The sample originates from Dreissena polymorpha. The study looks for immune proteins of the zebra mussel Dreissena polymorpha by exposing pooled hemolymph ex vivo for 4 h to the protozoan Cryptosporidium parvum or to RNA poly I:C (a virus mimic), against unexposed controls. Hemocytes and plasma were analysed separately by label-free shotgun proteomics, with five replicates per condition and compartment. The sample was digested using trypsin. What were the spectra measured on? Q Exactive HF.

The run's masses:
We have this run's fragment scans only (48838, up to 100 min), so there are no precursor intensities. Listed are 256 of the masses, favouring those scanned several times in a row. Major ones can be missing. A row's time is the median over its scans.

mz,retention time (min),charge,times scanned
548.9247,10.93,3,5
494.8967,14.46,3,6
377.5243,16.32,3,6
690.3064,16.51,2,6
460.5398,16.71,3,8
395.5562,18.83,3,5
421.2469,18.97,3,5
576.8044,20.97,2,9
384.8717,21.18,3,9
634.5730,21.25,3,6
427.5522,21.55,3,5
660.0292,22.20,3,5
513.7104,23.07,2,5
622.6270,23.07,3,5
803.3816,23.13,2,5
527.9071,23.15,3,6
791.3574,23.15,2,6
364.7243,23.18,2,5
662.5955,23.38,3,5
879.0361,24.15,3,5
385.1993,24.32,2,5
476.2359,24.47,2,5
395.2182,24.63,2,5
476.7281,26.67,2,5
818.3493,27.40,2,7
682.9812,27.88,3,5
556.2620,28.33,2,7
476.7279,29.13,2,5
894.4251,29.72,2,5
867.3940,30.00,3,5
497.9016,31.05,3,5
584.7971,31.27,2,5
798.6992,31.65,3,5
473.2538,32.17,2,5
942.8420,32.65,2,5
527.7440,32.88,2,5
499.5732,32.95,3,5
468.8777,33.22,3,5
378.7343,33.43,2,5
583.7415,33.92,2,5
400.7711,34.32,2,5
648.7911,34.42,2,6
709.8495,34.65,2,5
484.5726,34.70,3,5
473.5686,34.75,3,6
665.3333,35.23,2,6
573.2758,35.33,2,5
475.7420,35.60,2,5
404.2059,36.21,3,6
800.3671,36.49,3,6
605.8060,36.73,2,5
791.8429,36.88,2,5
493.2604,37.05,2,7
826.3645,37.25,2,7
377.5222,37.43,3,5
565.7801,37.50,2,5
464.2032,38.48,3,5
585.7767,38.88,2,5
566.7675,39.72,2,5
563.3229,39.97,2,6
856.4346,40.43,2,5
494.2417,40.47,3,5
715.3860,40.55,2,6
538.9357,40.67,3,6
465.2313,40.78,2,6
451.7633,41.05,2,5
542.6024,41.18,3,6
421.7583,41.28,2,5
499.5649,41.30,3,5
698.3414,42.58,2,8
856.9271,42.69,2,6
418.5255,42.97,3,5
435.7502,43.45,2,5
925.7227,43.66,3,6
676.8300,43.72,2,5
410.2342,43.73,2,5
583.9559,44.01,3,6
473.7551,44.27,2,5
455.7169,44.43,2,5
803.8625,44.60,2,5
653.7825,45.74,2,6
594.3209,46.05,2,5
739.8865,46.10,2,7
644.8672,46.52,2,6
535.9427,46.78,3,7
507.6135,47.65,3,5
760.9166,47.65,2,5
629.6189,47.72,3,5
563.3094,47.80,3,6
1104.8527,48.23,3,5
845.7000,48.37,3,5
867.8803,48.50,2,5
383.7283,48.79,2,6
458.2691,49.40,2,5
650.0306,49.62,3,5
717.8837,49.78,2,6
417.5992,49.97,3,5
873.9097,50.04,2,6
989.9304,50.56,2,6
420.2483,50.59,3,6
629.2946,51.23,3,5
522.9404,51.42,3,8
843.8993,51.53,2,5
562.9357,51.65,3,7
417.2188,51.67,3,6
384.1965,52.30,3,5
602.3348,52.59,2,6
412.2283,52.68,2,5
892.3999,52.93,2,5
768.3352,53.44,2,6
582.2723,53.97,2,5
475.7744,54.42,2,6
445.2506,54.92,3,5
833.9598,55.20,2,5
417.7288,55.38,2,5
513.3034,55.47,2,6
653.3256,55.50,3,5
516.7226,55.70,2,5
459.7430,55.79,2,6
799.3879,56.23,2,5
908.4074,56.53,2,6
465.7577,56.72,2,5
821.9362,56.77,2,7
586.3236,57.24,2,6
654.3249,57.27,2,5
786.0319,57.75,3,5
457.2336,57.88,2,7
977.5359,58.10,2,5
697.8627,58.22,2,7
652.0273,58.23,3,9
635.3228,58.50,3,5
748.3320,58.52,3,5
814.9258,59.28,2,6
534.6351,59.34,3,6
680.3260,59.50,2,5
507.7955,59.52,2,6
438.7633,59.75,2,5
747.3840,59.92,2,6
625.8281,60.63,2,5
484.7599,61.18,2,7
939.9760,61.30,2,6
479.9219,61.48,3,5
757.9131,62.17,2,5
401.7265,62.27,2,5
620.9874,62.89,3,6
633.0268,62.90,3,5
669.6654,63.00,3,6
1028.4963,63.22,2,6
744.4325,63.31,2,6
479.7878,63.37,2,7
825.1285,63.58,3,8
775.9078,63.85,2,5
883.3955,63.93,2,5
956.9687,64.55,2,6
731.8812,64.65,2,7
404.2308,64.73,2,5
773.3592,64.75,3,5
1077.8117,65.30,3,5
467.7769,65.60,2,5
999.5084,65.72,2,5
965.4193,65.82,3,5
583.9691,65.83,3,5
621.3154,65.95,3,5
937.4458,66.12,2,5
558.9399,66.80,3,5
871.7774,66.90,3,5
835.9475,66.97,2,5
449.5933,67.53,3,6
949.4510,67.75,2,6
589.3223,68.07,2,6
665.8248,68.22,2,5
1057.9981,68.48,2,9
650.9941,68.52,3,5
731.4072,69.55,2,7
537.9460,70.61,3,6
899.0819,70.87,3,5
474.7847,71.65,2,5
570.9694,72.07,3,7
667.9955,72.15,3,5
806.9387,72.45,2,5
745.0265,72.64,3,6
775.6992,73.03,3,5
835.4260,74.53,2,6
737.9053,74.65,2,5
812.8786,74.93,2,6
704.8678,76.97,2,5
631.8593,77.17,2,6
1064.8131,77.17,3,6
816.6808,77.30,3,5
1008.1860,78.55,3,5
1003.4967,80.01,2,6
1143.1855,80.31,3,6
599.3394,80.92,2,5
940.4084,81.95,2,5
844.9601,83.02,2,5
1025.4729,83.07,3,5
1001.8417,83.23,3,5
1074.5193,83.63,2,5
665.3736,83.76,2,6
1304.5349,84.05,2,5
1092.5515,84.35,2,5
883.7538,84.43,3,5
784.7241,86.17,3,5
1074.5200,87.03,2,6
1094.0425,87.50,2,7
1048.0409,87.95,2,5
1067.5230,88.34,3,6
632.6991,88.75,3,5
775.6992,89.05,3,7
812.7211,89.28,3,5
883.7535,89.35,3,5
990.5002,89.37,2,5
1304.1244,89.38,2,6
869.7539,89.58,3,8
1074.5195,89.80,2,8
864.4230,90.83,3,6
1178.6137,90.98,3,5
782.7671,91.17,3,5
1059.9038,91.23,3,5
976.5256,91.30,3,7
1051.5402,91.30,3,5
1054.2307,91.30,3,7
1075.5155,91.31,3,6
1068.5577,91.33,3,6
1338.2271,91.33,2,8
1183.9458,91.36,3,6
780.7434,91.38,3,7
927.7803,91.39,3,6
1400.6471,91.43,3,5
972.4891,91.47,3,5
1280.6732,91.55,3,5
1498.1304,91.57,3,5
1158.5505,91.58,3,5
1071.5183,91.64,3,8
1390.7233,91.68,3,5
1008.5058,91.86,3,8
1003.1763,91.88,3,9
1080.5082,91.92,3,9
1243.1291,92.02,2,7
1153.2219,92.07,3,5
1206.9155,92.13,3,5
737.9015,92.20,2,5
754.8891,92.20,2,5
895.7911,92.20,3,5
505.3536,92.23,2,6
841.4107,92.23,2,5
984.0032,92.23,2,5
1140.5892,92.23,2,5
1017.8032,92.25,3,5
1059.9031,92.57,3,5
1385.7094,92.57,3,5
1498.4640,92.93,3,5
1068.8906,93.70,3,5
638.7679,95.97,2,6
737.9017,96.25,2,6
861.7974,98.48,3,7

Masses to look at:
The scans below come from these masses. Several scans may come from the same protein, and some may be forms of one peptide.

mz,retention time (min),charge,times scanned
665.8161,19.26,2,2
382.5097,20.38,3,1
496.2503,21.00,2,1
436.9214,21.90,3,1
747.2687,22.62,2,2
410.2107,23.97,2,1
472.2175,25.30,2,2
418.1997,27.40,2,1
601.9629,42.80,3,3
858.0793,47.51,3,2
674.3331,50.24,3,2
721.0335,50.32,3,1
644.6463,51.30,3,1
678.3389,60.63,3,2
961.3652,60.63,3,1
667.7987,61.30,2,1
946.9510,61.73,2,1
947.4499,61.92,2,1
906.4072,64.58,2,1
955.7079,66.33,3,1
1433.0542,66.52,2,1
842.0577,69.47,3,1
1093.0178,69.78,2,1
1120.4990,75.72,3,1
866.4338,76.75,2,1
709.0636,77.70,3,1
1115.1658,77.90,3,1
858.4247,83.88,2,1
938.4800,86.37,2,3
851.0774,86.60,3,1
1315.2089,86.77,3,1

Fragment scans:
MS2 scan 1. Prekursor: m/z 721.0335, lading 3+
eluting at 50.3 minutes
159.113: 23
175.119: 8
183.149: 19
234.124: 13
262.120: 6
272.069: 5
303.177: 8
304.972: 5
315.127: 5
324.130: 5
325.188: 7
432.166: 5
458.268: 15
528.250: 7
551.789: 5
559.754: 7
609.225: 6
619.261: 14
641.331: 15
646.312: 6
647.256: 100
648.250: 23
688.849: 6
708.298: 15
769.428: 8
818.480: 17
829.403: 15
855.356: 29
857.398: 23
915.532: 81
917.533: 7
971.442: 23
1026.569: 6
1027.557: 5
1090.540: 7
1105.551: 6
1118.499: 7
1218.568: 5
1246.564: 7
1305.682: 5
Candidate: RC[Carbamidomethyl]DSQPINFQPPTTMIKK
Probability correct: 90%
Also possible: none found
From: VWFD domain-containing protein (DPMN_105036, A0A9D4H8U5)
Fragment annotation: NF-CO internal (234.124), NF internal (262.120), b5-H2O^2 (315.127), b5^2 (324.130), PIN internal (325.188), b3 (432.166), y8^2 (458.268), PPTTM internal (528.250), b9^2 (559.754), a5 (619.261), PPTTMI internal (641.331), b5 (647.256), y7 (818.480), a7 (829.403), b7 (857.398), y8 (915.532), b8 (971.442), y9-NH3 (1026.569), b9 (1118.499), a10 (1218.568), b10 (1246.564)

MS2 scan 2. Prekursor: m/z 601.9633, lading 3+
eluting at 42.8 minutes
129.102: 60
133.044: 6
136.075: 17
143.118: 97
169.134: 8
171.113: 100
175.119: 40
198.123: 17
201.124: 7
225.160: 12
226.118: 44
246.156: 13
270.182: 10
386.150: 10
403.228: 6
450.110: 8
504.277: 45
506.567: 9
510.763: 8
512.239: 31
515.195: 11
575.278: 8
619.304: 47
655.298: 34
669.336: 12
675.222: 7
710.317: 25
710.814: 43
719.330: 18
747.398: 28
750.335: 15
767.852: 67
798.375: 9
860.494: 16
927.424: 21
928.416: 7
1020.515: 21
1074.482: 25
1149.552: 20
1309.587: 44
Candidate: AVVPQC[Carbamidomethyl]EC[Carbamidomethyl]LKDTVER
Probability correct: 99%
Also possible: none found
From: Phosphoglycerate mutase (DPMN_164016, A0A9D4ESX3)
Fragment annotation: imm. C(cam) (133.044), a2 (143.118), b2 (171.113), y1 (175.119), PQ-CO internal (198.123), TV internal (201.124), PQ internal (226.118), b3 (270.182), PQC[Carbamidomethyl] internal (386.150), y3 (403.228), C[Carbamidomethyl]EC[Carbamidomethyl] internal (450.110), y4 (504.277), y8^2 (510.763), y12^3 (512.239), PQC[Carbamidomethyl]E internal (515.195), y9^2 (575.278), y5 (619.304), y10^2 (655.298), PQC[Carbamidomethyl]EC[Carbamidomethyl] internal (675.222), y11-H2O^2 (710.317), y11-NH3^2 (710.814), y11^2 (719.330), y6 (747.398), y12^2 (767.852), y8 (1020.515), y9 (1149.552), y10 (1309.587)
Probable co-eluting peptide: KFEESFPYR [z=2] - y5 (669.336), y6 (798.375), y7 (927.424), y8 (1074.482)

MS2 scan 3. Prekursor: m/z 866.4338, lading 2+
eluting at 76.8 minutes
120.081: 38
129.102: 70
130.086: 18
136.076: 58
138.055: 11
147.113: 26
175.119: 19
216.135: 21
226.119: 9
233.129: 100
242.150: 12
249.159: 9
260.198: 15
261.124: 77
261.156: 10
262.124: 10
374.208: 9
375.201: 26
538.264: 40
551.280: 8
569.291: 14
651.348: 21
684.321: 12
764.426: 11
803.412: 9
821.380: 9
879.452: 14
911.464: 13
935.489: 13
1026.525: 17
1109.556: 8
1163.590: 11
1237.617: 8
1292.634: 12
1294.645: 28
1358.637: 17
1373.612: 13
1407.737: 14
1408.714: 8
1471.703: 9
Candidate: PYLGGAM[Oxidation]FDIIYGGNK
Probability correct: 90%
Also possible: none found
From: Uncharacterized protein (DPMN_031324, A0A9D4RH80)
Fragment annotation: imm. F (120.081), y1-H2O (129.102), y1-NH3 (130.086), imm. Y (136.076), y1 (147.113), a2 (233.129), b2 (261.124), y2 (261.156), b3 (374.208), y4 (375.201), y5 (538.264), y6 (651.348), y7 (764.426), y8 (879.452), y9 (1026.525), y10-CH4SO (1109.556), y12-CH4SO (1237.617), y13-CH4SO (1294.645), y13 (1358.637), y14-CH4SO (1407.737), b14 (1471.703)

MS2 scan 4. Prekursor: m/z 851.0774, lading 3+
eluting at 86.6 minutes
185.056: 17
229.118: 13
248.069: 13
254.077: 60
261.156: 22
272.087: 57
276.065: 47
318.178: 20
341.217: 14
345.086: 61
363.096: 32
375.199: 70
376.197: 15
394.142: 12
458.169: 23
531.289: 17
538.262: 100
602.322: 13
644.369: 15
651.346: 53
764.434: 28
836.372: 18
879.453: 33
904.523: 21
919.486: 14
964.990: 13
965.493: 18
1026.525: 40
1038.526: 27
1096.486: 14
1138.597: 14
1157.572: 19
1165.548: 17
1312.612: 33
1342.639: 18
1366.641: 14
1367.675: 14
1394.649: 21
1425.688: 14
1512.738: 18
Against scan 3, the neutral mass is about 819.36 Da heavier. Shared peaks include scan 3's y2, y4, y5, y6, y7, y8 and y9.
Candidate: DC[Carbamidomethyl]SIFGRPYLGGAMFDIIYGGNK
Probability correct: 99%
Also possible: none found
From: Uncharacterized protein (DPMN_031324, A0A9D4RH80)
Fragment annotation: DI internal (229.118), a2 (248.069), y2 (261.156), b2 (276.065), y3 (318.178), b3-H2O (345.086), b3 (363.096), y4 (375.199), MFD internal (394.142), b4-H2O (458.169), y5 (538.262), y6 (651.346), y7 (764.434), b7 (836.372), y8 (879.453), y18^2 (964.990), y18^2 13C (965.493), y9 (1026.525), y19^2 (1038.526), b9 (1096.486), y21^2 (1138.597), y10 (1157.572), y13 (1342.639), b13 (1394.649)

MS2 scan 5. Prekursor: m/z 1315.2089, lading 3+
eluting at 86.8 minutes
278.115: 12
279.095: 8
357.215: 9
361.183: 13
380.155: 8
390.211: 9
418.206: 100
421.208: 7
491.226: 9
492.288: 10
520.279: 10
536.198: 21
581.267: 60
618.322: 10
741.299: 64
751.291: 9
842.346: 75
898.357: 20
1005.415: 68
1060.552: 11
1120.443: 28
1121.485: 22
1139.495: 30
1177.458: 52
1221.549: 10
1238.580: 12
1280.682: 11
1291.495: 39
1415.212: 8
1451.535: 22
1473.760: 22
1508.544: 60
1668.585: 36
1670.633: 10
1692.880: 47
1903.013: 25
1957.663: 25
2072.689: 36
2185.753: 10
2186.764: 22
Candidate: DYEGASQFQLVYSGLVLDC[Carbamidomethyl]EC[Carbamidomethyl]GC[Carbamidomethyl]NGDYTC[Carbamidomethyl]YGEGR picked at isotope +1
Probability correct: 99%
Also possible: none found
From: Uncharacterized protein (DPMN_031324, A0A9D4RH80)
Fragment annotation: b2 (279.095), SGLV internal (357.215), y3 (361.183), y4 (418.206), YSGL internal (421.208), SQFQ internal (491.226), b5 (536.198), y5 (581.267), y6 (741.299), b7 (751.291), y7 (842.346), b8 (898.357), y8 (1005.415), y9 (1120.443), b10-H2O (1121.485), b10 (1139.495), y10 (1177.458), b11-NH3 (1221.549), b11 (1238.580), y11 (1291.495), y12 (1451.535), y13 (1508.544), y14 (1668.585), y16 (1957.663), y17 (2072.689), y18 (2185.753), y18 13C (2186.764)

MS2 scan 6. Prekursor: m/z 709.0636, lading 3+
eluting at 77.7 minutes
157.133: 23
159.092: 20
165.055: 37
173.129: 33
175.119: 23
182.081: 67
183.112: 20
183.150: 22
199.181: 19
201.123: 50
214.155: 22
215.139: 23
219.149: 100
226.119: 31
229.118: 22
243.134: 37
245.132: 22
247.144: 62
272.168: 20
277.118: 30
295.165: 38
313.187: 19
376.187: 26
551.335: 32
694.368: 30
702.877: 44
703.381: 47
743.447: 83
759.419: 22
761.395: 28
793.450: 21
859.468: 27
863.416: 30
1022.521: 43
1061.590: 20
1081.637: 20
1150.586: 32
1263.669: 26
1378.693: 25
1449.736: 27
Candidate: KLTEYKNALTQNIQALLY picked at isotope +1
Probability correct: 90%
Also possible: none found
From: VWFD domain-containing protein (DPMN_105036, A0A9D4H8U5)
Fragment annotation: y1 (182.081), y2 (295.165), b12-NH3^2 (694.368), b12^2 (702.877), b12^2 13C (703.381), b13^2 (759.419), b7-H2O (859.468), b9 (1061.590)

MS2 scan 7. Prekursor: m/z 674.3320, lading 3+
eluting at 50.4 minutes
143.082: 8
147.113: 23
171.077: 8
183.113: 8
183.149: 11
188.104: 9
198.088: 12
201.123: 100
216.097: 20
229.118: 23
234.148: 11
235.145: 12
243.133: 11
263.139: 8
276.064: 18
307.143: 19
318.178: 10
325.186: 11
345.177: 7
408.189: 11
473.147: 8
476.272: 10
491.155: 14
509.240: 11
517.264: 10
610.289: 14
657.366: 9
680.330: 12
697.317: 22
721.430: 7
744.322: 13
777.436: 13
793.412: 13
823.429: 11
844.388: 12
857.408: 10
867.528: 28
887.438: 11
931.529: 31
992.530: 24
Candidate: C[Carbamidomethyl]DSQPINFQPPTTM[Oxidation]IKK
Probability correct: 90%
Also possible: none found
From: VWFD domain-containing protein (DPMN_105036, A0A9D4H8U5)
Fragment annotation: y1 (147.113), b2 (276.064), b4-H2O (473.147), b4 (491.155), y8-CH4SO (867.528), y8 (931.529)

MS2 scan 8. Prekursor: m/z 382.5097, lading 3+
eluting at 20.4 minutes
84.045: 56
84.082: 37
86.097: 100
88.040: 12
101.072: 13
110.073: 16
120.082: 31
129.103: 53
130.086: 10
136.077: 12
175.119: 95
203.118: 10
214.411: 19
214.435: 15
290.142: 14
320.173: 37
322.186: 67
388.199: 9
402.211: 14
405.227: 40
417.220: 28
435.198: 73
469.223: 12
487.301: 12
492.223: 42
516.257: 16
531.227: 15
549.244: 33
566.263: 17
Candidate: RYDGGQM[Oxidation]FR
Probability correct: 99%
Also possible: none found
From: Uncharacterized protein (DPMN_031324, A0A9D4RH80)
Fragment annotation: imm. Q-NH3 (84.045), imm. D (88.040), imm. Q (101.072), imm. F (120.082), imm. Y (136.077), y1 (175.119), b2 (320.173), y2 (322.186), y3-CH4SO (405.227), b3 (435.198), y3 (469.223), b4 (492.223), b5-H2O (531.227), b5 (549.244)

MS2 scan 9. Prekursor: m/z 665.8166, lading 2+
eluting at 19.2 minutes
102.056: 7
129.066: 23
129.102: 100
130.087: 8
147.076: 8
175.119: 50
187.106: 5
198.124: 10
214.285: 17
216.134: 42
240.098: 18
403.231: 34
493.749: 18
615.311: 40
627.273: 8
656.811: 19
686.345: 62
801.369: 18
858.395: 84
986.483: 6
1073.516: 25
Candidate: unassigned

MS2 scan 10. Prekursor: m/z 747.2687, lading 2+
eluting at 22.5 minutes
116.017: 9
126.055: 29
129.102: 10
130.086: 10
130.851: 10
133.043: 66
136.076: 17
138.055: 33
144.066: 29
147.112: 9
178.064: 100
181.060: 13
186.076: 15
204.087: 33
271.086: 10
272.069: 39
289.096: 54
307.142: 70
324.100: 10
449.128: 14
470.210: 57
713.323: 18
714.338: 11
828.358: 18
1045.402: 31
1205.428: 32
Candidate: C[Carbamidomethyl]QC[Carbamidomethyl]GC[Carbamidomethyl]DGSVYC[Carbamidomethyl]K
Probability correct: 99%
Also possible: none found
From: Uncharacterized protein (DPMN_031324, A0A9D4RH80)
Fragment annotation: y1-H2O (129.102), y1-NH3 (130.086), a1 (133.043), imm. Y (136.076), y1 (147.112), b2-H2O (271.086), b2-NH3 (272.069), b2 (289.096), y2 (307.142), YC[Carbamidomethyl] internal (324.100), b3 (449.128), y3 (470.210), y6 (713.323), y7 (828.358), y9 (1045.402), y10 (1205.428)

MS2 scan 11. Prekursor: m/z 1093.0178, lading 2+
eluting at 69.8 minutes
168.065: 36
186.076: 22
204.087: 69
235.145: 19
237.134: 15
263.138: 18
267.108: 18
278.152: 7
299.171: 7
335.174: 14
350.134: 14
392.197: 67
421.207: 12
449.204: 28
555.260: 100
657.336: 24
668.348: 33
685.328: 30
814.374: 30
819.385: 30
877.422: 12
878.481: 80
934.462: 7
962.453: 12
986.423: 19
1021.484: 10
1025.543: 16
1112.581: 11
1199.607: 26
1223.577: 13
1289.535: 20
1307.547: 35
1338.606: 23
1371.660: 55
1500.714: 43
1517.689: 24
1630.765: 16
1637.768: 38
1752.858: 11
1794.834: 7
Candidate: VYGEVHEGDSSFPLIYGGMK
Probability correct: 99%
Also possible: none found
From: Uncharacterized protein (DPMN_031324, A0A9D4RH80)
Fragment annotation: a2 (235.145), VH internal (237.134), b2 (263.138), HE internal (267.108), y2 (278.152), y3 (335.174), YGE internal (350.134), y4 (392.197), a4 (421.207), b4 (449.204), y5 (555.260), a6 (657.336), y6 (668.348), b6 (685.328), b7 (814.374), y15^2 (819.385), y8 (878.481), b9 (986.423), y9 (1025.543), y10 (1112.581), y11 (1199.607), b12-H2O (1289.535), b12 (1307.547), y13 (1371.660), y14 (1500.714), b14 (1517.689), b15 (1630.765), y15 (1637.768)

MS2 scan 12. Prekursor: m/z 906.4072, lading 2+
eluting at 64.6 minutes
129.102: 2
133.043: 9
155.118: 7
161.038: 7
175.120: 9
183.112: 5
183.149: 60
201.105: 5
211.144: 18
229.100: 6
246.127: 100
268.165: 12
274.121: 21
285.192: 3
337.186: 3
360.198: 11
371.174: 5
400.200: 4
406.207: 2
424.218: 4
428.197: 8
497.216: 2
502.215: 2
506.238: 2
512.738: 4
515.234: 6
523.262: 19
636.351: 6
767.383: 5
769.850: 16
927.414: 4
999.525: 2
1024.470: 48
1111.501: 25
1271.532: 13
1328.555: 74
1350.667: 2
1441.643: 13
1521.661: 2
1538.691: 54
Candidate: C[Carbamidomethyl]IPIGC[Carbamidomethyl]SPC[Carbamidomethyl]MIYGQR
Probability correct: 99%
Also possible: none found
From: Uncharacterized protein (DPMN_031324, A0A9D4RH80)
Fragment annotation: a1 (133.043), y1 (175.120), IP-CO internal (183.149), IP internal (211.144), a2 (246.127), PIG internal (268.165), b2 (274.121), y3 (360.198), b3 (371.174), PIGC[Carbamidomethyl] internal (428.197), PC[Carbamidomethyl]MI internal (502.215), y4-NH3 (506.238), y8^2 (512.738), y4 (523.262), y5 (636.351), y6 (767.383), y13^2 (769.850), y7 (927.414), y8 (1024.470), y9 (1111.501), y10 (1271.532), y11 (1328.555), y12 (1441.643), y13-NH3 (1521.661), y13 (1538.691)

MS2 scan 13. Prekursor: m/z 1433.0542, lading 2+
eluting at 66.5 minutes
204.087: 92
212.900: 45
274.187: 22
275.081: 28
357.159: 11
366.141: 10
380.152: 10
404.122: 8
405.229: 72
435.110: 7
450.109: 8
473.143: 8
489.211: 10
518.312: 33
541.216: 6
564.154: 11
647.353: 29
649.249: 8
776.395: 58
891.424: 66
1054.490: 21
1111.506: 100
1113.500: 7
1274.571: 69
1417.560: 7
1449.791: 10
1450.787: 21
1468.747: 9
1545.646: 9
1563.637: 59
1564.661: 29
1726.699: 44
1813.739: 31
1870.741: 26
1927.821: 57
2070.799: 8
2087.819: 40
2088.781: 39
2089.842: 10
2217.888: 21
Candidate: LTC[Carbamidomethyl]NC[Carbamidomethyl]EC[Carbamidomethyl]GGSYEC[Carbamidomethyl]YGYDEEIMVR
Probability correct: 99%
Also possible: none found
From: Uncharacterized protein (DPMN_031324, A0A9D4RH80)
Fragment annotation: y2 (274.187), C[Carbamidomethyl]N internal (275.081), b3-H2O (357.159), NC[Carbamidomethyl]E internal (404.122), y3 (405.229), C[Carbamidomethyl]NC[Carbamidomethyl] internal (435.110), C[Carbamidomethyl]EC[Carbamidomethyl] internal (450.109), b4 (489.211), y4 (518.312), C[Carbamidomethyl]NC[Carbamidomethyl]E internal (564.154), y5 (647.353), b5 (649.249), y6 (776.395), y7 (891.424), y8 (1054.490), y9 (1111.506), y10 (1274.571), y11-NH3 (1417.560), y12-H2O (1545.646), y12 (1563.637), y13 (1726.699), y14 (1813.739), y15 (1870.741), y17-NH3 (2070.799), y17 (2087.819)

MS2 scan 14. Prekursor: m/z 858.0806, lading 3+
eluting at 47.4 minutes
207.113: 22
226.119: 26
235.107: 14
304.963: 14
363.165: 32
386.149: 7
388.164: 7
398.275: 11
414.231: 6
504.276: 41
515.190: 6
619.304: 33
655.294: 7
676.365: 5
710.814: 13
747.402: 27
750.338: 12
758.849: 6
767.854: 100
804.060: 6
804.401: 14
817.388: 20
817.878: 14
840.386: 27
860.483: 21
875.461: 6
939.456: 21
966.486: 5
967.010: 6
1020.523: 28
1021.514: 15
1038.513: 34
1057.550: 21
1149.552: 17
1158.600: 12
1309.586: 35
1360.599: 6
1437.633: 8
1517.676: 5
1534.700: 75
Relative to scan 2, this peptide measures about 768.35 Da heavier. Shared peaks include that scan's y4, y5, y6, y8, y9, y10, y10^2 and y12^2. Shifted by that mass: that scan's b2 to 939.456 (b8 here), b3 to 1038.513 (b9 here).
Candidate: YAQYDKAVVPQC[Carbamidomethyl]EC[Carbamidomethyl]LKDTVER
Probability correct: 99%
Also possible: none found
From: Phosphoglycerate mutase (DPMN_164016, A0A9D4ESX3)
Fragment annotation: a2 (207.113), PQ internal (226.119), b2 (235.107), b3 (363.165), PQC[Carbamidomethyl] internal (386.149), KAVV internal (398.275), DKAV internal (414.231), y4 (504.276), PQC[Carbamidomethyl]E internal (515.190), y5 (619.304), y10^2 (655.294), y11-NH3^2 (710.814), y6 (747.402), y12-H2O^2 (758.849), y12^2 (767.854), y13^2 (817.388), b7 (840.386), y7 (860.483), b8 (939.456), y16^2 (966.486), y8 (1020.523), b9 (1038.513), y9 (1149.552), y10 (1309.586), y11 (1437.633), y12-NH3 (1517.676), y12 (1534.700)

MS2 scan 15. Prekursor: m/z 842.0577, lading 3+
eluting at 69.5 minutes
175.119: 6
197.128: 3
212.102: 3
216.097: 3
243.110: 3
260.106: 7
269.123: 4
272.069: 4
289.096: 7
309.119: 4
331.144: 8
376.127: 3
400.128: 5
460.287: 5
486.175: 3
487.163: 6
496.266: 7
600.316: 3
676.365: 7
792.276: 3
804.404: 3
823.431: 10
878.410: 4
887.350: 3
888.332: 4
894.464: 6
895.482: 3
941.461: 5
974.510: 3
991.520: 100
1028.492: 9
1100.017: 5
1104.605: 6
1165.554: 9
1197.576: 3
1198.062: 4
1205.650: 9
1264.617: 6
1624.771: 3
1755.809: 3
Candidate: QC[Carbamidomethyl]QSC[Carbamidomethyl]QLDNGQTIPAFSEATLR
Probability correct: 90%
Also possible: none found
From: Uncharacterized protein (DPMN_031324, A0A9D4RH80)
Fragment annotation: y1 (175.119), QS internal (216.097), b2-NH3 (272.069), b2 (289.096), C[Carbamidomethyl]QS internal (376.127), b3-NH3 (400.128), y4 (460.287), b4-H2O (486.175), b4-NH3 (487.163), y9^2 (496.266), y6 (676.365), b6 (792.276), y7 (823.431), b7-H2O (887.350), b7-NH3 (888.332), y8 (894.464), y9 (991.520), y10 (1104.605), y11 (1205.650)

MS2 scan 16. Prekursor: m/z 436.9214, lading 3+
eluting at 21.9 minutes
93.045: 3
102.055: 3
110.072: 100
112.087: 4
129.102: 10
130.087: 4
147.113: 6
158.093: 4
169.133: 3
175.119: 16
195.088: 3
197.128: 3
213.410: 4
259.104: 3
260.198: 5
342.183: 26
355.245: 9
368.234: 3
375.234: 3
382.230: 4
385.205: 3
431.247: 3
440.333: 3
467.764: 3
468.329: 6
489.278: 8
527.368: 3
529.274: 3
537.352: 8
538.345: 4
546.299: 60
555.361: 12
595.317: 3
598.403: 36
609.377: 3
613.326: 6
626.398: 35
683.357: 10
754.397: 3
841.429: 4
Candidate: RVVISAHGNSLR
Probability correct: 99%
Also possible: none found
From: Phosphoglycerate mutase (DPMN_164016, A0A9D4ESX3)
Fragment annotation: imm. H (110.072), imm. R-NH3 (112.087), y1-NH3 (158.093), y1 (175.119), HG internal (195.088), GNS internal (259.104), y6^2 (342.183), b3 (355.245), y3 (375.234), b7^2 (382.230), prec-NH3^3 (431.247), a4 (440.333), b9^2 (467.764), b4 (468.329), y4 (489.278), a5 (527.368), y5-NH3 (529.274), b5-H2O (537.352), y5 (546.299), b5 (555.361), a6 (598.403), b6-NH3 (609.377), b6 (626.398), y6 (683.357), y7 (754.397), y8 (841.429)

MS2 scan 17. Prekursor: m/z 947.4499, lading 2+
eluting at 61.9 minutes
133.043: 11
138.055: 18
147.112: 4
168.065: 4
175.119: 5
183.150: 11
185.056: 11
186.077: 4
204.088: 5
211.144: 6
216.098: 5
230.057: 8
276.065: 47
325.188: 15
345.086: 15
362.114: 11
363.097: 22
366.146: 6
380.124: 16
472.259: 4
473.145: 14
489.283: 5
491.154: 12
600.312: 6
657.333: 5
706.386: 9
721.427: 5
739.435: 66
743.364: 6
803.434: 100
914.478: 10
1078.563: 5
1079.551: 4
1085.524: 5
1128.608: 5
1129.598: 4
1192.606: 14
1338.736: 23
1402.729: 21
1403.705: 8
Candidate: C[Carbamidomethyl]DSQPINFQPPTTM[Oxidation]IK picked at isotope +1
Probability correct: 98%
Also possible: none found
From: VWFD domain-containing protein (DPMN_105036, A0A9D4H8U5)
Fragment annotation: a1 (133.043), y1 (147.112), PI-CO internal (183.150), PI internal (211.144), SQ internal (216.098), b2 (276.065), PIN internal (325.188), b3-H2O (345.086), b3 (363.097), PINF internal (472.259), b4-H2O (473.145), b4 (491.154), PINFQ internal (600.312), y6 (706.386), y7-CH4SO (739.435), y7 (803.434), y8-NH3 (914.478), y9 (1078.563), y10-CH4SO (1128.608), y10 (1192.606), y12-CH4SO (1338.736), y12 (1402.729)

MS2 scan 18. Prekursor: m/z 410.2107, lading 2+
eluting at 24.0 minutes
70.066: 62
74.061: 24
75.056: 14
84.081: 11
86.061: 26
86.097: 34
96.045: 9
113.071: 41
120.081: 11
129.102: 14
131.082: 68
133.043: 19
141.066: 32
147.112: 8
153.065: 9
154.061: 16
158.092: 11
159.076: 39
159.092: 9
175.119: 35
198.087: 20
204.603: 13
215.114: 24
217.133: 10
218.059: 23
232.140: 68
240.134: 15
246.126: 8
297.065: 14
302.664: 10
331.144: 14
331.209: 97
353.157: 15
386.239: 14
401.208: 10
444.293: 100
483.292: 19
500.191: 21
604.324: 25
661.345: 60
Candidate: GTGC[Carbamidomethyl]LVGR
Probability correct: 99%
Also possible: none found
From: Uncharacterized protein (DPMN_031324, A0A9D4RH80)
Fragment annotation: imm. T (74.061), imm. L/I (86.097), a2 (131.082), imm. C(cam) (133.043), b2-H2O (141.066), y1-NH3 (158.092), b2 (159.076), y1 (175.119), b3-H2O (198.087), y2-NH3 (215.114), GC[Carbamidomethyl] internal (218.059), y2 (232.140), y5^2 (302.664), GC[Carbamidomethyl]L internal (331.144), y3 (331.209), prec-H2O^2 (401.208), y4 (444.293), y5 (604.324), y6 (661.345)

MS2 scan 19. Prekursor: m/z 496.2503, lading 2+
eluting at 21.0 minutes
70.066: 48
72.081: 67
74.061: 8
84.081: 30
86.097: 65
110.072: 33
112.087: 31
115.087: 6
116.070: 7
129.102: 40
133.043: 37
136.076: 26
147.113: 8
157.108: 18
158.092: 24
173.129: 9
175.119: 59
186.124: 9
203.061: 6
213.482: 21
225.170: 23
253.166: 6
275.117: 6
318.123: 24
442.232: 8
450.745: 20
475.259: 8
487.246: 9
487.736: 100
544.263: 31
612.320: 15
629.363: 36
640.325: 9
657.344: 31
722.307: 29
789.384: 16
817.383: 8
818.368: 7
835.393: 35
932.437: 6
Candidate: RLGC[Carbamidomethyl]GLC[Carbamidomethyl]R
Probability correct: 99%
Also possible: none found
From: Uncharacterized protein (DPMN_031324, A0A9D4RH80)
Fragment annotation: imm. L/I (86.097), imm. R-NH3 (112.087), imm. C(cam) (133.043), y1-H2O (157.108), y1-NH3 (158.092), y1 (175.119), b2-NH3 (253.166), y2-NH3 (318.123), b4 (487.246), prec-NH3^2 (487.736), b5 (544.263), b6-NH3 (640.325), b6 (657.344), y6 (722.307), a7 (789.384), b7 (817.383), y7-NH3 (818.368), y7 (835.393)

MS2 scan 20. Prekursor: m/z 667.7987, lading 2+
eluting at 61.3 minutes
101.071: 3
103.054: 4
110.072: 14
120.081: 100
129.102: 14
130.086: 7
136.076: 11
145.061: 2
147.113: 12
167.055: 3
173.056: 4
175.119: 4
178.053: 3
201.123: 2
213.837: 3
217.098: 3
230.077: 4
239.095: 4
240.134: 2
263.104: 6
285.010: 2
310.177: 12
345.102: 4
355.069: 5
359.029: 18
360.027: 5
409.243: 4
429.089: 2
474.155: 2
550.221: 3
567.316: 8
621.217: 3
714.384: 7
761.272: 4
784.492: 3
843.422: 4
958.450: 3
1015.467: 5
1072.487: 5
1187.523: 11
Candidate: FN[Deamidated]GGDEFGTVYK
Probability correct: 99%
Also possible: none found
From: Uncharacterized protein (DPMN_031324, A0A9D4RH80)
Fragment annotation: imm. F (120.081), y1-H2O (129.102), y1-NH3 (130.086), imm. Y (136.076), N[Deamidated]G-CO internal (145.061), y1 (147.113), N[Deamidated]G internal (173.056), TV internal (201.123), N[Deamidated]GG internal (230.077), b2 (263.104), y2 (310.177), N[Deamidated]GGD internal (345.102), y3 (409.243), b5-H2O (474.155), y5 (567.316), b6 (621.217), y6 (714.384), y7 (843.422), y8 (958.450), y9 (1015.467), y10 (1072.487), y11 (1187.523)

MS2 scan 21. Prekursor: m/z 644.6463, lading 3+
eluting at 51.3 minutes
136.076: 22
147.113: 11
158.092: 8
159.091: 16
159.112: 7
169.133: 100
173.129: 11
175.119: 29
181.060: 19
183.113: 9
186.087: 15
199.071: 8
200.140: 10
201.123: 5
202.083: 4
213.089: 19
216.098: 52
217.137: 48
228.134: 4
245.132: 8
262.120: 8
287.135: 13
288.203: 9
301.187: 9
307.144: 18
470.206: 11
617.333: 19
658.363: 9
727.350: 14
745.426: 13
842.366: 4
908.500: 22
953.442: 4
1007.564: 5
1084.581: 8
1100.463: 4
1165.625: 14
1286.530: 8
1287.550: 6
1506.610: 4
Candidate: FNGGDEFGTVYKSQNLR
Probability correct: 99%
Also possible: none found
From: Uncharacterized protein (DPMN_031324, A0A9D4RH80)
Fragment annotation: imm. Y (136.076), y1-NH3 (158.092), y1 (175.119), b2 (262.120), y2 (288.203), y5 (617.333), y6 (745.426), y7 (908.500), y8 (1007.564), y10 (1165.625)

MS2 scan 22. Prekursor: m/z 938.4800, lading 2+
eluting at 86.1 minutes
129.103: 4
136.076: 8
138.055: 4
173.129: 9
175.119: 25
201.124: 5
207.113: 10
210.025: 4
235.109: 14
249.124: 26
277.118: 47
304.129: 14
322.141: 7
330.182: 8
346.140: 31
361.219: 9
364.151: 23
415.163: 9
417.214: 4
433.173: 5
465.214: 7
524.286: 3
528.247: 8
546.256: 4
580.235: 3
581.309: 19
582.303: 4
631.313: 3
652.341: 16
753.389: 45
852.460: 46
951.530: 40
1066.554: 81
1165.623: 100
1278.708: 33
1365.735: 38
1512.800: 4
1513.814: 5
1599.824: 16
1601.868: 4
Candidate: FESFSIVDVVTAGYSVR
Probability correct: 99%
Also possible: none found
From: Uncharacterized protein (DPMN_031324, A0A9D4RH80)
Fragment annotation: imm. Y (136.076), SI-CO internal (173.129), y1 (175.119), SI internal (201.124), SF-CO internal (207.113), SF internal (235.109), a2 (249.124), b2 (277.118), SFS-H2O internal (304.129), SFS internal (322.141), b3-H2O (346.140), y3 (361.219), b3 (364.151), y4 (524.286), b5-H2O (580.235), y5 (581.309), y6 (652.341), y7 (753.389), y8 (852.460), y9 (951.530), y10 (1066.554), y11 (1165.623), y12 (1278.708), y13 (1365.735), y14 (1512.800), y14 13C (1513.814)

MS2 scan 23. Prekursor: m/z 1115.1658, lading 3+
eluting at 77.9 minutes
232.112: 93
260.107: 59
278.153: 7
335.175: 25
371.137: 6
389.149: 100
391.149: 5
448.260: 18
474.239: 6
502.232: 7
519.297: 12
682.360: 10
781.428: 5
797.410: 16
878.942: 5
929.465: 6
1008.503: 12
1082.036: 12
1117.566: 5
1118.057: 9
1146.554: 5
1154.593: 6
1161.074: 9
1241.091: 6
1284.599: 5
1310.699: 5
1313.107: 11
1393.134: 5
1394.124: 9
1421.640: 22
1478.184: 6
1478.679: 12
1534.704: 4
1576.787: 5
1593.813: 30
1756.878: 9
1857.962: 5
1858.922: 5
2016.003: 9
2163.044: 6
Candidate: C[Carbamidomethyl]VEIGC[Carbamidomethyl]GSC[Carbamidomethyl]SAFGTTYPGERPFEVYALGMK
Probability correct: 99%
Also possible: none found
From: Uncharacterized protein (DPMN_031324, A0A9D4RH80)
Fragment annotation: a2 (232.112), b2 (260.107), y2 (278.153), y3 (335.175), b3-H2O (371.137), b3 (389.149), y4 (448.260), a4 (474.239), b4 (502.232), y5 (519.297), y6 (682.360), y7 (781.428), y14^2 (797.410), y15^2 (878.942), y16^2 (929.465), y18^2 (1008.503), y19^2 (1082.036), y20^2 (1117.566), y10 (1154.593), y21^2 (1161.074), y22^2 (1241.091), y23^2 (1284.599), y11 (1310.699), y24^2 (1313.107), y25^2 (1393.134), y26^2 (1421.640), y27^2 (1478.184), y27^2 13C (1478.679), y14-NH3 (1576.787), y14 (1593.813), y15 (1756.878), y18 (2016.003), y19 (2163.044)

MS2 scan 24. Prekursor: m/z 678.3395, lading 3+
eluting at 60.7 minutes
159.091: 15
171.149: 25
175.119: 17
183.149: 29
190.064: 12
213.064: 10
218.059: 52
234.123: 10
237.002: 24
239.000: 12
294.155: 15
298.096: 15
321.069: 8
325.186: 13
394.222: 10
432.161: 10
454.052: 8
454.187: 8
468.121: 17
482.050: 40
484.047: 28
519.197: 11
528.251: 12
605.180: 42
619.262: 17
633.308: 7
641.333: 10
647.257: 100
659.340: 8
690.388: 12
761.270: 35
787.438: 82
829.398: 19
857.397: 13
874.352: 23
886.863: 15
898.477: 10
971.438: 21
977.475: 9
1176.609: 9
Against scan 1, the neutral mass is about 128.08 Da lighter. Shared peaks include that scan's b3, b5, b7 and b8. Shifted by that mass, divided by the ion's charge: scan 1's y7 to 690.388 (y6 here), y8 to 787.438 (y7 here), y8^2 to 394.222 (y7^2 here).
Candidate: RC[Carbamidomethyl]DSQPINFQPPTTMIK
Probability correct: 90%
Also possible: none found
From: VWFD domain-containing protein (DPMN_105036, A0A9D4H8U5)
Fragment annotation: PIN internal (325.186), y7^2 (394.222), b3 (432.161), b4 (519.197), PPTTM internal (528.251), a5 (619.262), PPTTMI internal (641.333), b5 (647.257), y6 (690.388), y7 (787.438), a7 (829.398), b7 (857.397), y8-NH3 (898.477), b8 (971.438), y10 (1176.609)

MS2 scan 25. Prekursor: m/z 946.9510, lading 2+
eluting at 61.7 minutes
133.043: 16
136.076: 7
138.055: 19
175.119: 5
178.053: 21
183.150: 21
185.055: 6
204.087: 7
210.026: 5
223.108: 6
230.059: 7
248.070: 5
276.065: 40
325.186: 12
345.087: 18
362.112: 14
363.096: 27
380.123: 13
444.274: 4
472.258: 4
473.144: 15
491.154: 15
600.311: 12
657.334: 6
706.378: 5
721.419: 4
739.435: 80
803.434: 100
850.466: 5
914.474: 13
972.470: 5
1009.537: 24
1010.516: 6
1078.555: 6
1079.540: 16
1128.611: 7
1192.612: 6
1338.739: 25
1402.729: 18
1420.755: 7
Relative to scan 7, this peptide measures about 128.09 Da lighter. Shared peaks include that scan's b2 and b4. Moved by the same mass: that scan's y8 to 803.434 (y7 here).
Candidate: C[Carbamidomethyl]DSQPINFQPPTTM[Oxidation]IK
Probability correct: 90%
Also possible: none found
From: VWFD domain-containing protein (DPMN_105036, A0A9D4H8U5)
Fragment annotation: a1 (133.043), a2 (248.070), b2 (276.065), PIN internal (325.186), b3-H2O (345.087), b3 (363.096), b4-H2O (473.144), b4 (491.154), PINFQ internal (600.311), y6 (706.378), y7-CH4SO (739.435), y7 (803.434), y8-NH3 (914.474), y9 (1078.555), y10 (1192.612), y12-CH4SO (1338.739), y12 (1402.729)

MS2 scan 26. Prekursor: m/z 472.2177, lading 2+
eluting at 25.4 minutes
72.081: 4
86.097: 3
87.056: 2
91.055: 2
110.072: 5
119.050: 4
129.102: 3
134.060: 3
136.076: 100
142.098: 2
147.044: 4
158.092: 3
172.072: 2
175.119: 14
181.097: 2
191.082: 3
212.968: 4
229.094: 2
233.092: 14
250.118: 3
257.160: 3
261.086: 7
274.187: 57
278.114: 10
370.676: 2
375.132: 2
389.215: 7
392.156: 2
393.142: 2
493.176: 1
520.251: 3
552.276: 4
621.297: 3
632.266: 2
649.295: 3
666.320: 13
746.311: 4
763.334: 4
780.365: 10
Candidate: YNNYDVR
Probability correct: 99%
Also possible: none found
From: Uncharacterized protein (DPMN_031324, A0A9D4RH80)
Fragment annotation: imm. V (72.081), imm. N (87.056), imm. Y (136.076), y1-NH3 (158.092), y1 (175.119), NN internal (229.094), a2 (250.118), y2-NH3 (257.160), b2-NH3 (261.086), y2 (274.187), b2 (278.114), b3-NH3 (375.132), y3 (389.215), b3 (392.156), NYD internal (393.142), y4 (552.276), y5-NH3 (649.295), y5 (666.320), y6-NH3 (763.334), y6 (780.365)

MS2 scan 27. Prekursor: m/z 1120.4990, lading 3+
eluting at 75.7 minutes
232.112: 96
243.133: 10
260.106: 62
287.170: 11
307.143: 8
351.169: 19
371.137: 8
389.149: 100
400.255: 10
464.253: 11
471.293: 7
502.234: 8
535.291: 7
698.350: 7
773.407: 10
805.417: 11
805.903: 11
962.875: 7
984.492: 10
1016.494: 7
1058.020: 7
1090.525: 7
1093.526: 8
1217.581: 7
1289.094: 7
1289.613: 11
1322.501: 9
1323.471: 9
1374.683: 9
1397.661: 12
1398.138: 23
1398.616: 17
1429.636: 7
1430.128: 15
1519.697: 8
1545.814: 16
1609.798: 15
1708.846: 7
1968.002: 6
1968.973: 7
Against scan 23, this peptide measures about 16.00 Da heavier. The peaks in common include that scan's b2, b3 and b4. Shifted by that mass: scan 23's y3 to 351.169, y4 to 464.253, y5 to 535.291, y6 to 698.350, y14 to 1609.798.
Candidate: C[Carbamidomethyl]VEIGC[Carbamidomethyl]GSC[Carbamidomethyl]SAFGTTYPGERPFEVYALGM[Oxidation]K
Probability correct: 90%
Also possible: none found
From: Uncharacterized protein (DPMN_031324, A0A9D4RH80)
Fragment annotation: a2 (232.112), EI internal (243.133), b2 (260.106), y3-CH4SO (287.170), y3 (351.169), b3-H2O (371.137), b3 (389.149), y4-CH4SO (400.255), y4 (464.253), y5-CH4SO (471.293), b4 (502.234), y5 (535.291), y6 (698.350), y18-CH4SO^2 (984.492), y18^2 (1016.494), y26^2 (1429.636), y26^2 13C (1430.128), y14-CH4SO (1545.814), y14 (1609.798)

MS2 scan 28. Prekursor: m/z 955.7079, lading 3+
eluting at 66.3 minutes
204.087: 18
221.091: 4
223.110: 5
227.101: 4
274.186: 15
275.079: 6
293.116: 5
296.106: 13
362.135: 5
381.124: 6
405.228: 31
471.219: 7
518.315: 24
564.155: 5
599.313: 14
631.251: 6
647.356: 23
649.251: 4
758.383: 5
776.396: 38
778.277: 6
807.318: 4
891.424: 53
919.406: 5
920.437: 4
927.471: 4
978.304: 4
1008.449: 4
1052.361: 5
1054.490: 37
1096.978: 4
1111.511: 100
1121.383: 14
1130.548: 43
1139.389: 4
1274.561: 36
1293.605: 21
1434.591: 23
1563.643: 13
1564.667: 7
Same neutral mass as scan 13, at another charge and at about the same time. The peaks in common include scan 13's y4, y5, y6, y7, y8, y9, y10 and y12.
Candidate: LTC[Carbamidomethyl]NC[Carbamidomethyl]EC[Carbamidomethyl]GGSYEC[Carbamidomethyl]YGYDEEIMVR
Probability correct: 90%
Also possible: none found
From: Uncharacterized protein (DPMN_031324, A0A9D4RH80)
Fragment annotation: YG internal (221.091), y2 (274.186), C[Carbamidomethyl]N internal (275.079), YE internal (293.116), C[Carbamidomethyl]YG internal (381.124), y3 (405.228), y4 (518.315), C[Carbamidomethyl]NC[Carbamidomethyl]E internal (564.155), y5 (647.356), b5 (649.251), y6-H2O (758.383), y6 (776.396), b6 (778.277), y7 (891.424), b8-NH3 (978.304), b9 (1052.361), y8 (1054.490), y9 (1111.511), b10-H2O (1121.383), b10 (1139.389), y10 (1274.561), y11 (1434.591), y12 (1563.643)

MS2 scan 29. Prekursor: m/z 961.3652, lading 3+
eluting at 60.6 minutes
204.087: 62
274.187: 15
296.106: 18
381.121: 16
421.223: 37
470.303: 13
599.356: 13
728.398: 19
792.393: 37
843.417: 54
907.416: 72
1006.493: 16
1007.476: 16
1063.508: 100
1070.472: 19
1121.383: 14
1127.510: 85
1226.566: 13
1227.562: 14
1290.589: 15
Candidate: LTC[Carbamidomethyl]NC[Carbamidomethyl]EC[Carbamidomethyl]GGSYEC[Carbamidomethyl]YGYDEEIM[Oxidation]VR picked at isotope +1
Probability correct: 70%
Also possible: LTC[Carbamidomethyl]N[Deamidated]C[Carbamidomethyl]EC[Carbamidomethyl]GGSYEC[Carbamidomethyl]YGYDEEIM[Oxidation]VR, 20%
From: Uncharacterized protein (DPMN_031324, A0A9D4RH80)
Fragment annotation for the leading candidate: y2 (274.187), C[Carbamidomethyl]YG internal (381.121), y3 (421.223), y5-CH4SO (599.356), y6-CH4SO (728.398), y6 (792.393), y7-CH4SO (843.417), y7 (907.416), y9-CH4SO (1063.508), y8 (1070.472), b10-H2O (1121.383), y9 (1127.510), y10-CH4SO (1226.566), y10-CH4SO 13C (1227.562), y10 (1290.589)

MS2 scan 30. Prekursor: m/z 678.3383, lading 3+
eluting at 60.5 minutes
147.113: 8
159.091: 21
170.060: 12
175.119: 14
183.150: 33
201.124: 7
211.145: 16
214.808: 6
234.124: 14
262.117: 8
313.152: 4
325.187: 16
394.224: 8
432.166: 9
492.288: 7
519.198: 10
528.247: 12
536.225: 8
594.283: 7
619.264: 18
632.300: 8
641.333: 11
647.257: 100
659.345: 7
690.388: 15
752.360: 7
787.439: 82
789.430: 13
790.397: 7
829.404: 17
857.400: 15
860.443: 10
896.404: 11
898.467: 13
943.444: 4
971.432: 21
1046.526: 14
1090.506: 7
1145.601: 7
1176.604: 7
The same precursor as scan 24 and at about the same time. The peaks in common include scan 24's b4, b5, b7, b8, y6, y7, y7^2 and y10.
Candidate: RC[Carbamidomethyl]DSQPINFQPPTTMIK
Probability correct: 99%
Also possible: none found
From: VWFD domain-containing protein (DPMN_105036, A0A9D4H8U5)
Fragment annotation: y1 (147.113), PI-CO internal (183.150), PI internal (211.145), NF-CO internal (234.124), NF internal (262.117), SQP internal (313.152), PIN internal (325.187), y7^2 (394.224), b3 (432.166), y4 (492.288), b4 (519.198), PPTTM internal (528.247), a5 (619.264), PPTTMI internal (641.333), b5 (647.257), y6 (690.388), y7 (787.439), a7 (829.404), b7 (857.400), y8-NH3 (898.467), a8 (943.444), b8 (971.432), y10 (1176.604)

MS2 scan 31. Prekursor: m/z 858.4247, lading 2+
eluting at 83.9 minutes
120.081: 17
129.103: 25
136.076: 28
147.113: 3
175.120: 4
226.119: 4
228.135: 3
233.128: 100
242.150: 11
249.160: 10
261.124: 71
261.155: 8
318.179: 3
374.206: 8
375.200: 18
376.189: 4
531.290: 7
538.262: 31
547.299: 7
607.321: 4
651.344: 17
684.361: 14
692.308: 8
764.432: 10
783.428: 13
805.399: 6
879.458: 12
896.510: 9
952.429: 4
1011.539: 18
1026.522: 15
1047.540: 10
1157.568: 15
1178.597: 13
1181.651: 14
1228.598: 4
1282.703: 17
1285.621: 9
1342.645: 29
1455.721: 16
Against scan 3, the neutral mass is about 16.02 Da lighter. The peaks in common include scan 3's y1, y2, y4, y5, y6, y7, y8 and y9. Shifted by that mass: that scan's y13 to 1342.645.
Candidate: PYLGGAMFDIIYGGNK
Probability correct: 99%
Also possible: none found
From: Uncharacterized protein (DPMN_031324, A0A9D4RH80)
Fragment annotation: imm. F (120.081), y1-H2O (129.103), imm. Y (136.076), y1 (147.113), LGG internal (228.135), a2 (233.128), b2 (261.124), y2 (261.155), y3 (318.179), b3 (374.206), y4 (375.200), FDI internal (376.189), y5 (538.262), y6 (651.344), y7 (764.432), y8 (879.458), b9 (952.429), y9 (1026.522), y10 (1157.568), b11 (1178.597), y11 (1228.598), y12 (1285.621), y13 (1342.645), b14 (1455.721)

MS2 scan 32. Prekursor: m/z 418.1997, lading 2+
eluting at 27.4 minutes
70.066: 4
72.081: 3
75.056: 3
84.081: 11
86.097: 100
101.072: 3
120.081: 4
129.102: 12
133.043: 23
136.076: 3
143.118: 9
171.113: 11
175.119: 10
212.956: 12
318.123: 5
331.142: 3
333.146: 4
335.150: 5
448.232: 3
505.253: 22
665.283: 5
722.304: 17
Compared with scan 19, this peptide measures about 156.10 Da lighter. Recurring here: that scan's y1 and y6. Shifted by that mass: scan 19's b4 to 331.142 (b3 here).
Candidate: LGC[Carbamidomethyl]GLC[Carbamidomethyl]R
Probability correct: 99%
Also possible: none found
From: Uncharacterized protein (DPMN_031324, A0A9D4RH80)
Fragment annotation: imm. L/I (86.097), imm. C(cam) (133.043), a2 (143.118), b2 (171.113), y1 (175.119), y2-NH3 (318.123), b3 (331.142), y5^2 (333.146), y2 (335.150), y3 (448.232), y4 (505.253), y5 (665.283), y6 (722.304)

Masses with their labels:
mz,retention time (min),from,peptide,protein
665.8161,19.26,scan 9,no label,-
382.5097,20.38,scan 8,RYDGGQM[Oxidation]FR,Uncharacterized protein (A0A9D4RH80)
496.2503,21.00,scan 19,RLGC[Carbamidomethyl]GLC[Carbamidomethyl]R,Uncharacterized protein (A0A9D4RH80)
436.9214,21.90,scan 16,RVVISAHGNSLR,Phosphoglycerate mutase (A0A9D4ESX3)
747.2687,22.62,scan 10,C[Carbamidomethyl]QC[Carbamidomethyl]GC[Carbamidomethyl]DGSVYC[Carbamidomethyl]K,Uncharacterized protein (A0A9D4RH80)
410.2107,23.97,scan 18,GTGC[Carbamidomethyl]LVGR,Uncharacterized protein (A0A9D4RH80)
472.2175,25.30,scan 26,YNNYDVR,Uncharacterized protein (A0A9D4RH80)
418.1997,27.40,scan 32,LGC[Carbamidomethyl]GLC[Carbamidomethyl]R,Uncharacterized protein (A0A9D4RH80)
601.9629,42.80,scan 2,AVVPQC[Carbamidomethyl]EC[Carbamidomethyl]LKDTVER,Phosphoglycerate mutase (A0A9D4ESX3)
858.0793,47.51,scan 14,YAQYDKAVVPQC[Carbamidomethyl]EC[Carbamidomethyl]LKDTVER,Phosphoglycerate mutase (A0A9D4ESX3)
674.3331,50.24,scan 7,C[Carbamidomethyl]DSQPINFQPPTTM[Oxidation]IKK,VWFD domain-containing protein (A0A9D4H8U5)
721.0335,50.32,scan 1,RC[Carbamidomethyl]DSQPINFQPPTTMIKK,VWFD domain-containing protein (A0A9D4H8U5)
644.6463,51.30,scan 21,FNGGDEFGTVYKSQNLR,Uncharacterized protein (A0A9D4RH80)
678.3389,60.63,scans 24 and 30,RC[Carbamidomethyl]DSQPINFQPPTTMIK,VWFD domain-containing protein (A0A9D4H8U5)
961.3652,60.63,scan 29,LTC[Carbamidomethyl]NC[Carbamidomethyl]EC[Carbamidomethyl]GGSYEC[Carbamidomethyl]YGYDEEIM[Oxidation]VR picked at isotope +1 (uncertain),Uncharacterized protein (A0A9D4RH80)
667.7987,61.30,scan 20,FN[Deamidated]GGDEFGTVYK,Uncharacterized protein (A0A9D4RH80)
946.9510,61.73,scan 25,C[Carbamidomethyl]DSQPINFQPPTTM[Oxidation]IK,VWFD domain-containing protein (A0A9D4H8U5)
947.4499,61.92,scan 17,C[Carbamidomethyl]DSQPINFQPPTTM[Oxidation]IK picked at isotope +1,VWFD domain-containing protein (A0A9D4H8U5)
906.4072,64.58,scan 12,C[Carbamidomethyl]IPIGC[Carbamidomethyl]SPC[Carbamidomethyl]MIYGQR,Uncharacterized protein (A0A9D4RH80)
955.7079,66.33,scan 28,LTC[Carbamidomethyl]NC[Carbamidomethyl]EC[Carbamidomethyl]GGSYEC[Carbamidomethyl]YGYDEEIMVR,Uncharacterized protein (A0A9D4RH80)
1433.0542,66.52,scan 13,LTC[Carbamidomethyl]NC[Carbamidomethyl]EC[Carbamidomethyl]GGSYEC[Carbamidomethyl]YGYDEEIMVR,Uncharacterized protein (A0A9D4RH80)
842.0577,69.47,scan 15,QC[Carbamidomethyl]QSC[Carbamidomethyl]QLDNGQTIPAFSEATLR,Uncharacterized protein (A0A9D4RH80)
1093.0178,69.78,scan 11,VYGEVHEGDSSFPLIYGGMK,Uncharacterized protein (A0A9D4RH80)
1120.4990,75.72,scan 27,C[Carbamidomethyl]VEIGC[Carbamidomethyl]GSC[Carbamidomethyl]SAFGTTYPGERPFEVYALGM[Oxidation]K,Uncharacterized protein (A0A9D4RH80)
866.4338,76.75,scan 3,PYLGGAM[Oxidation]FDIIYGGNK,Uncharacterized protein (A0A9D4RH80)
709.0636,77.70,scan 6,KLTEYKNALTQNIQALLY picked at isotope +1,VWFD domain-containing protein (A0A9D4H8U5)
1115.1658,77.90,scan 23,C[Carbamidomethyl]VEIGC[Carbamidomethyl]GSC[Carbamidomethyl]SAFGTTYPGERPFEVYALGMK,Uncharacterized protein (A0A9D4RH80)
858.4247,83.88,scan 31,PYLGGAMFDIIYGGNK,Uncharacterized protein (A0A9D4RH80)
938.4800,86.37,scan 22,FESFSIVDVVTAGYSVR,Uncharacterized protein (A0A9D4RH80)
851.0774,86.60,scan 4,DC[Carbamidomethyl]SIFGRPYLGGAMFDIIYGGNK,Uncharacterized protein (A0A9D4RH80)
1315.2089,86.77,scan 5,DYEGASQFQLVYSGLVLDC[Carbamidomethyl]EC[Carbamidomethyl]GC[Carbamidomethyl]NGDYTC[Carbamidomethyl]YGEGR picked at isotope +1,Uncharacterized protein (A0A9D4RH80)

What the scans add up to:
- Scans 1, 6, 7, 17, 24, 25 and 30: 5 peptides of VWFD domain-containing protein (DPMN_105036, A0A9D4H8U5). These scans cover residues 1876-1910 of its 1910 residues.
- Scans 2, 14 and 16: 3 peptides of Phosphoglycerate mutase (DPMN_164016, A0A9D4ESX3). These scans cover residues 141-161 and 179-190 of its 251 residues.
- Scans 3, 4, 5, 8, 10, 11, 12, 13, 15, 18, 19, 20, 21, 22, 23, 26, 27, 28, 29, 31 and 32: 17 peptides of Uncharacterized protein (DPMN_031324, A0A9D4RH80). These scans cover residues 159-175, 202-254, 322-349, 378-385, 446-468, 514-522, 573-606, 623-663 and 678-709 of its 3067 residues.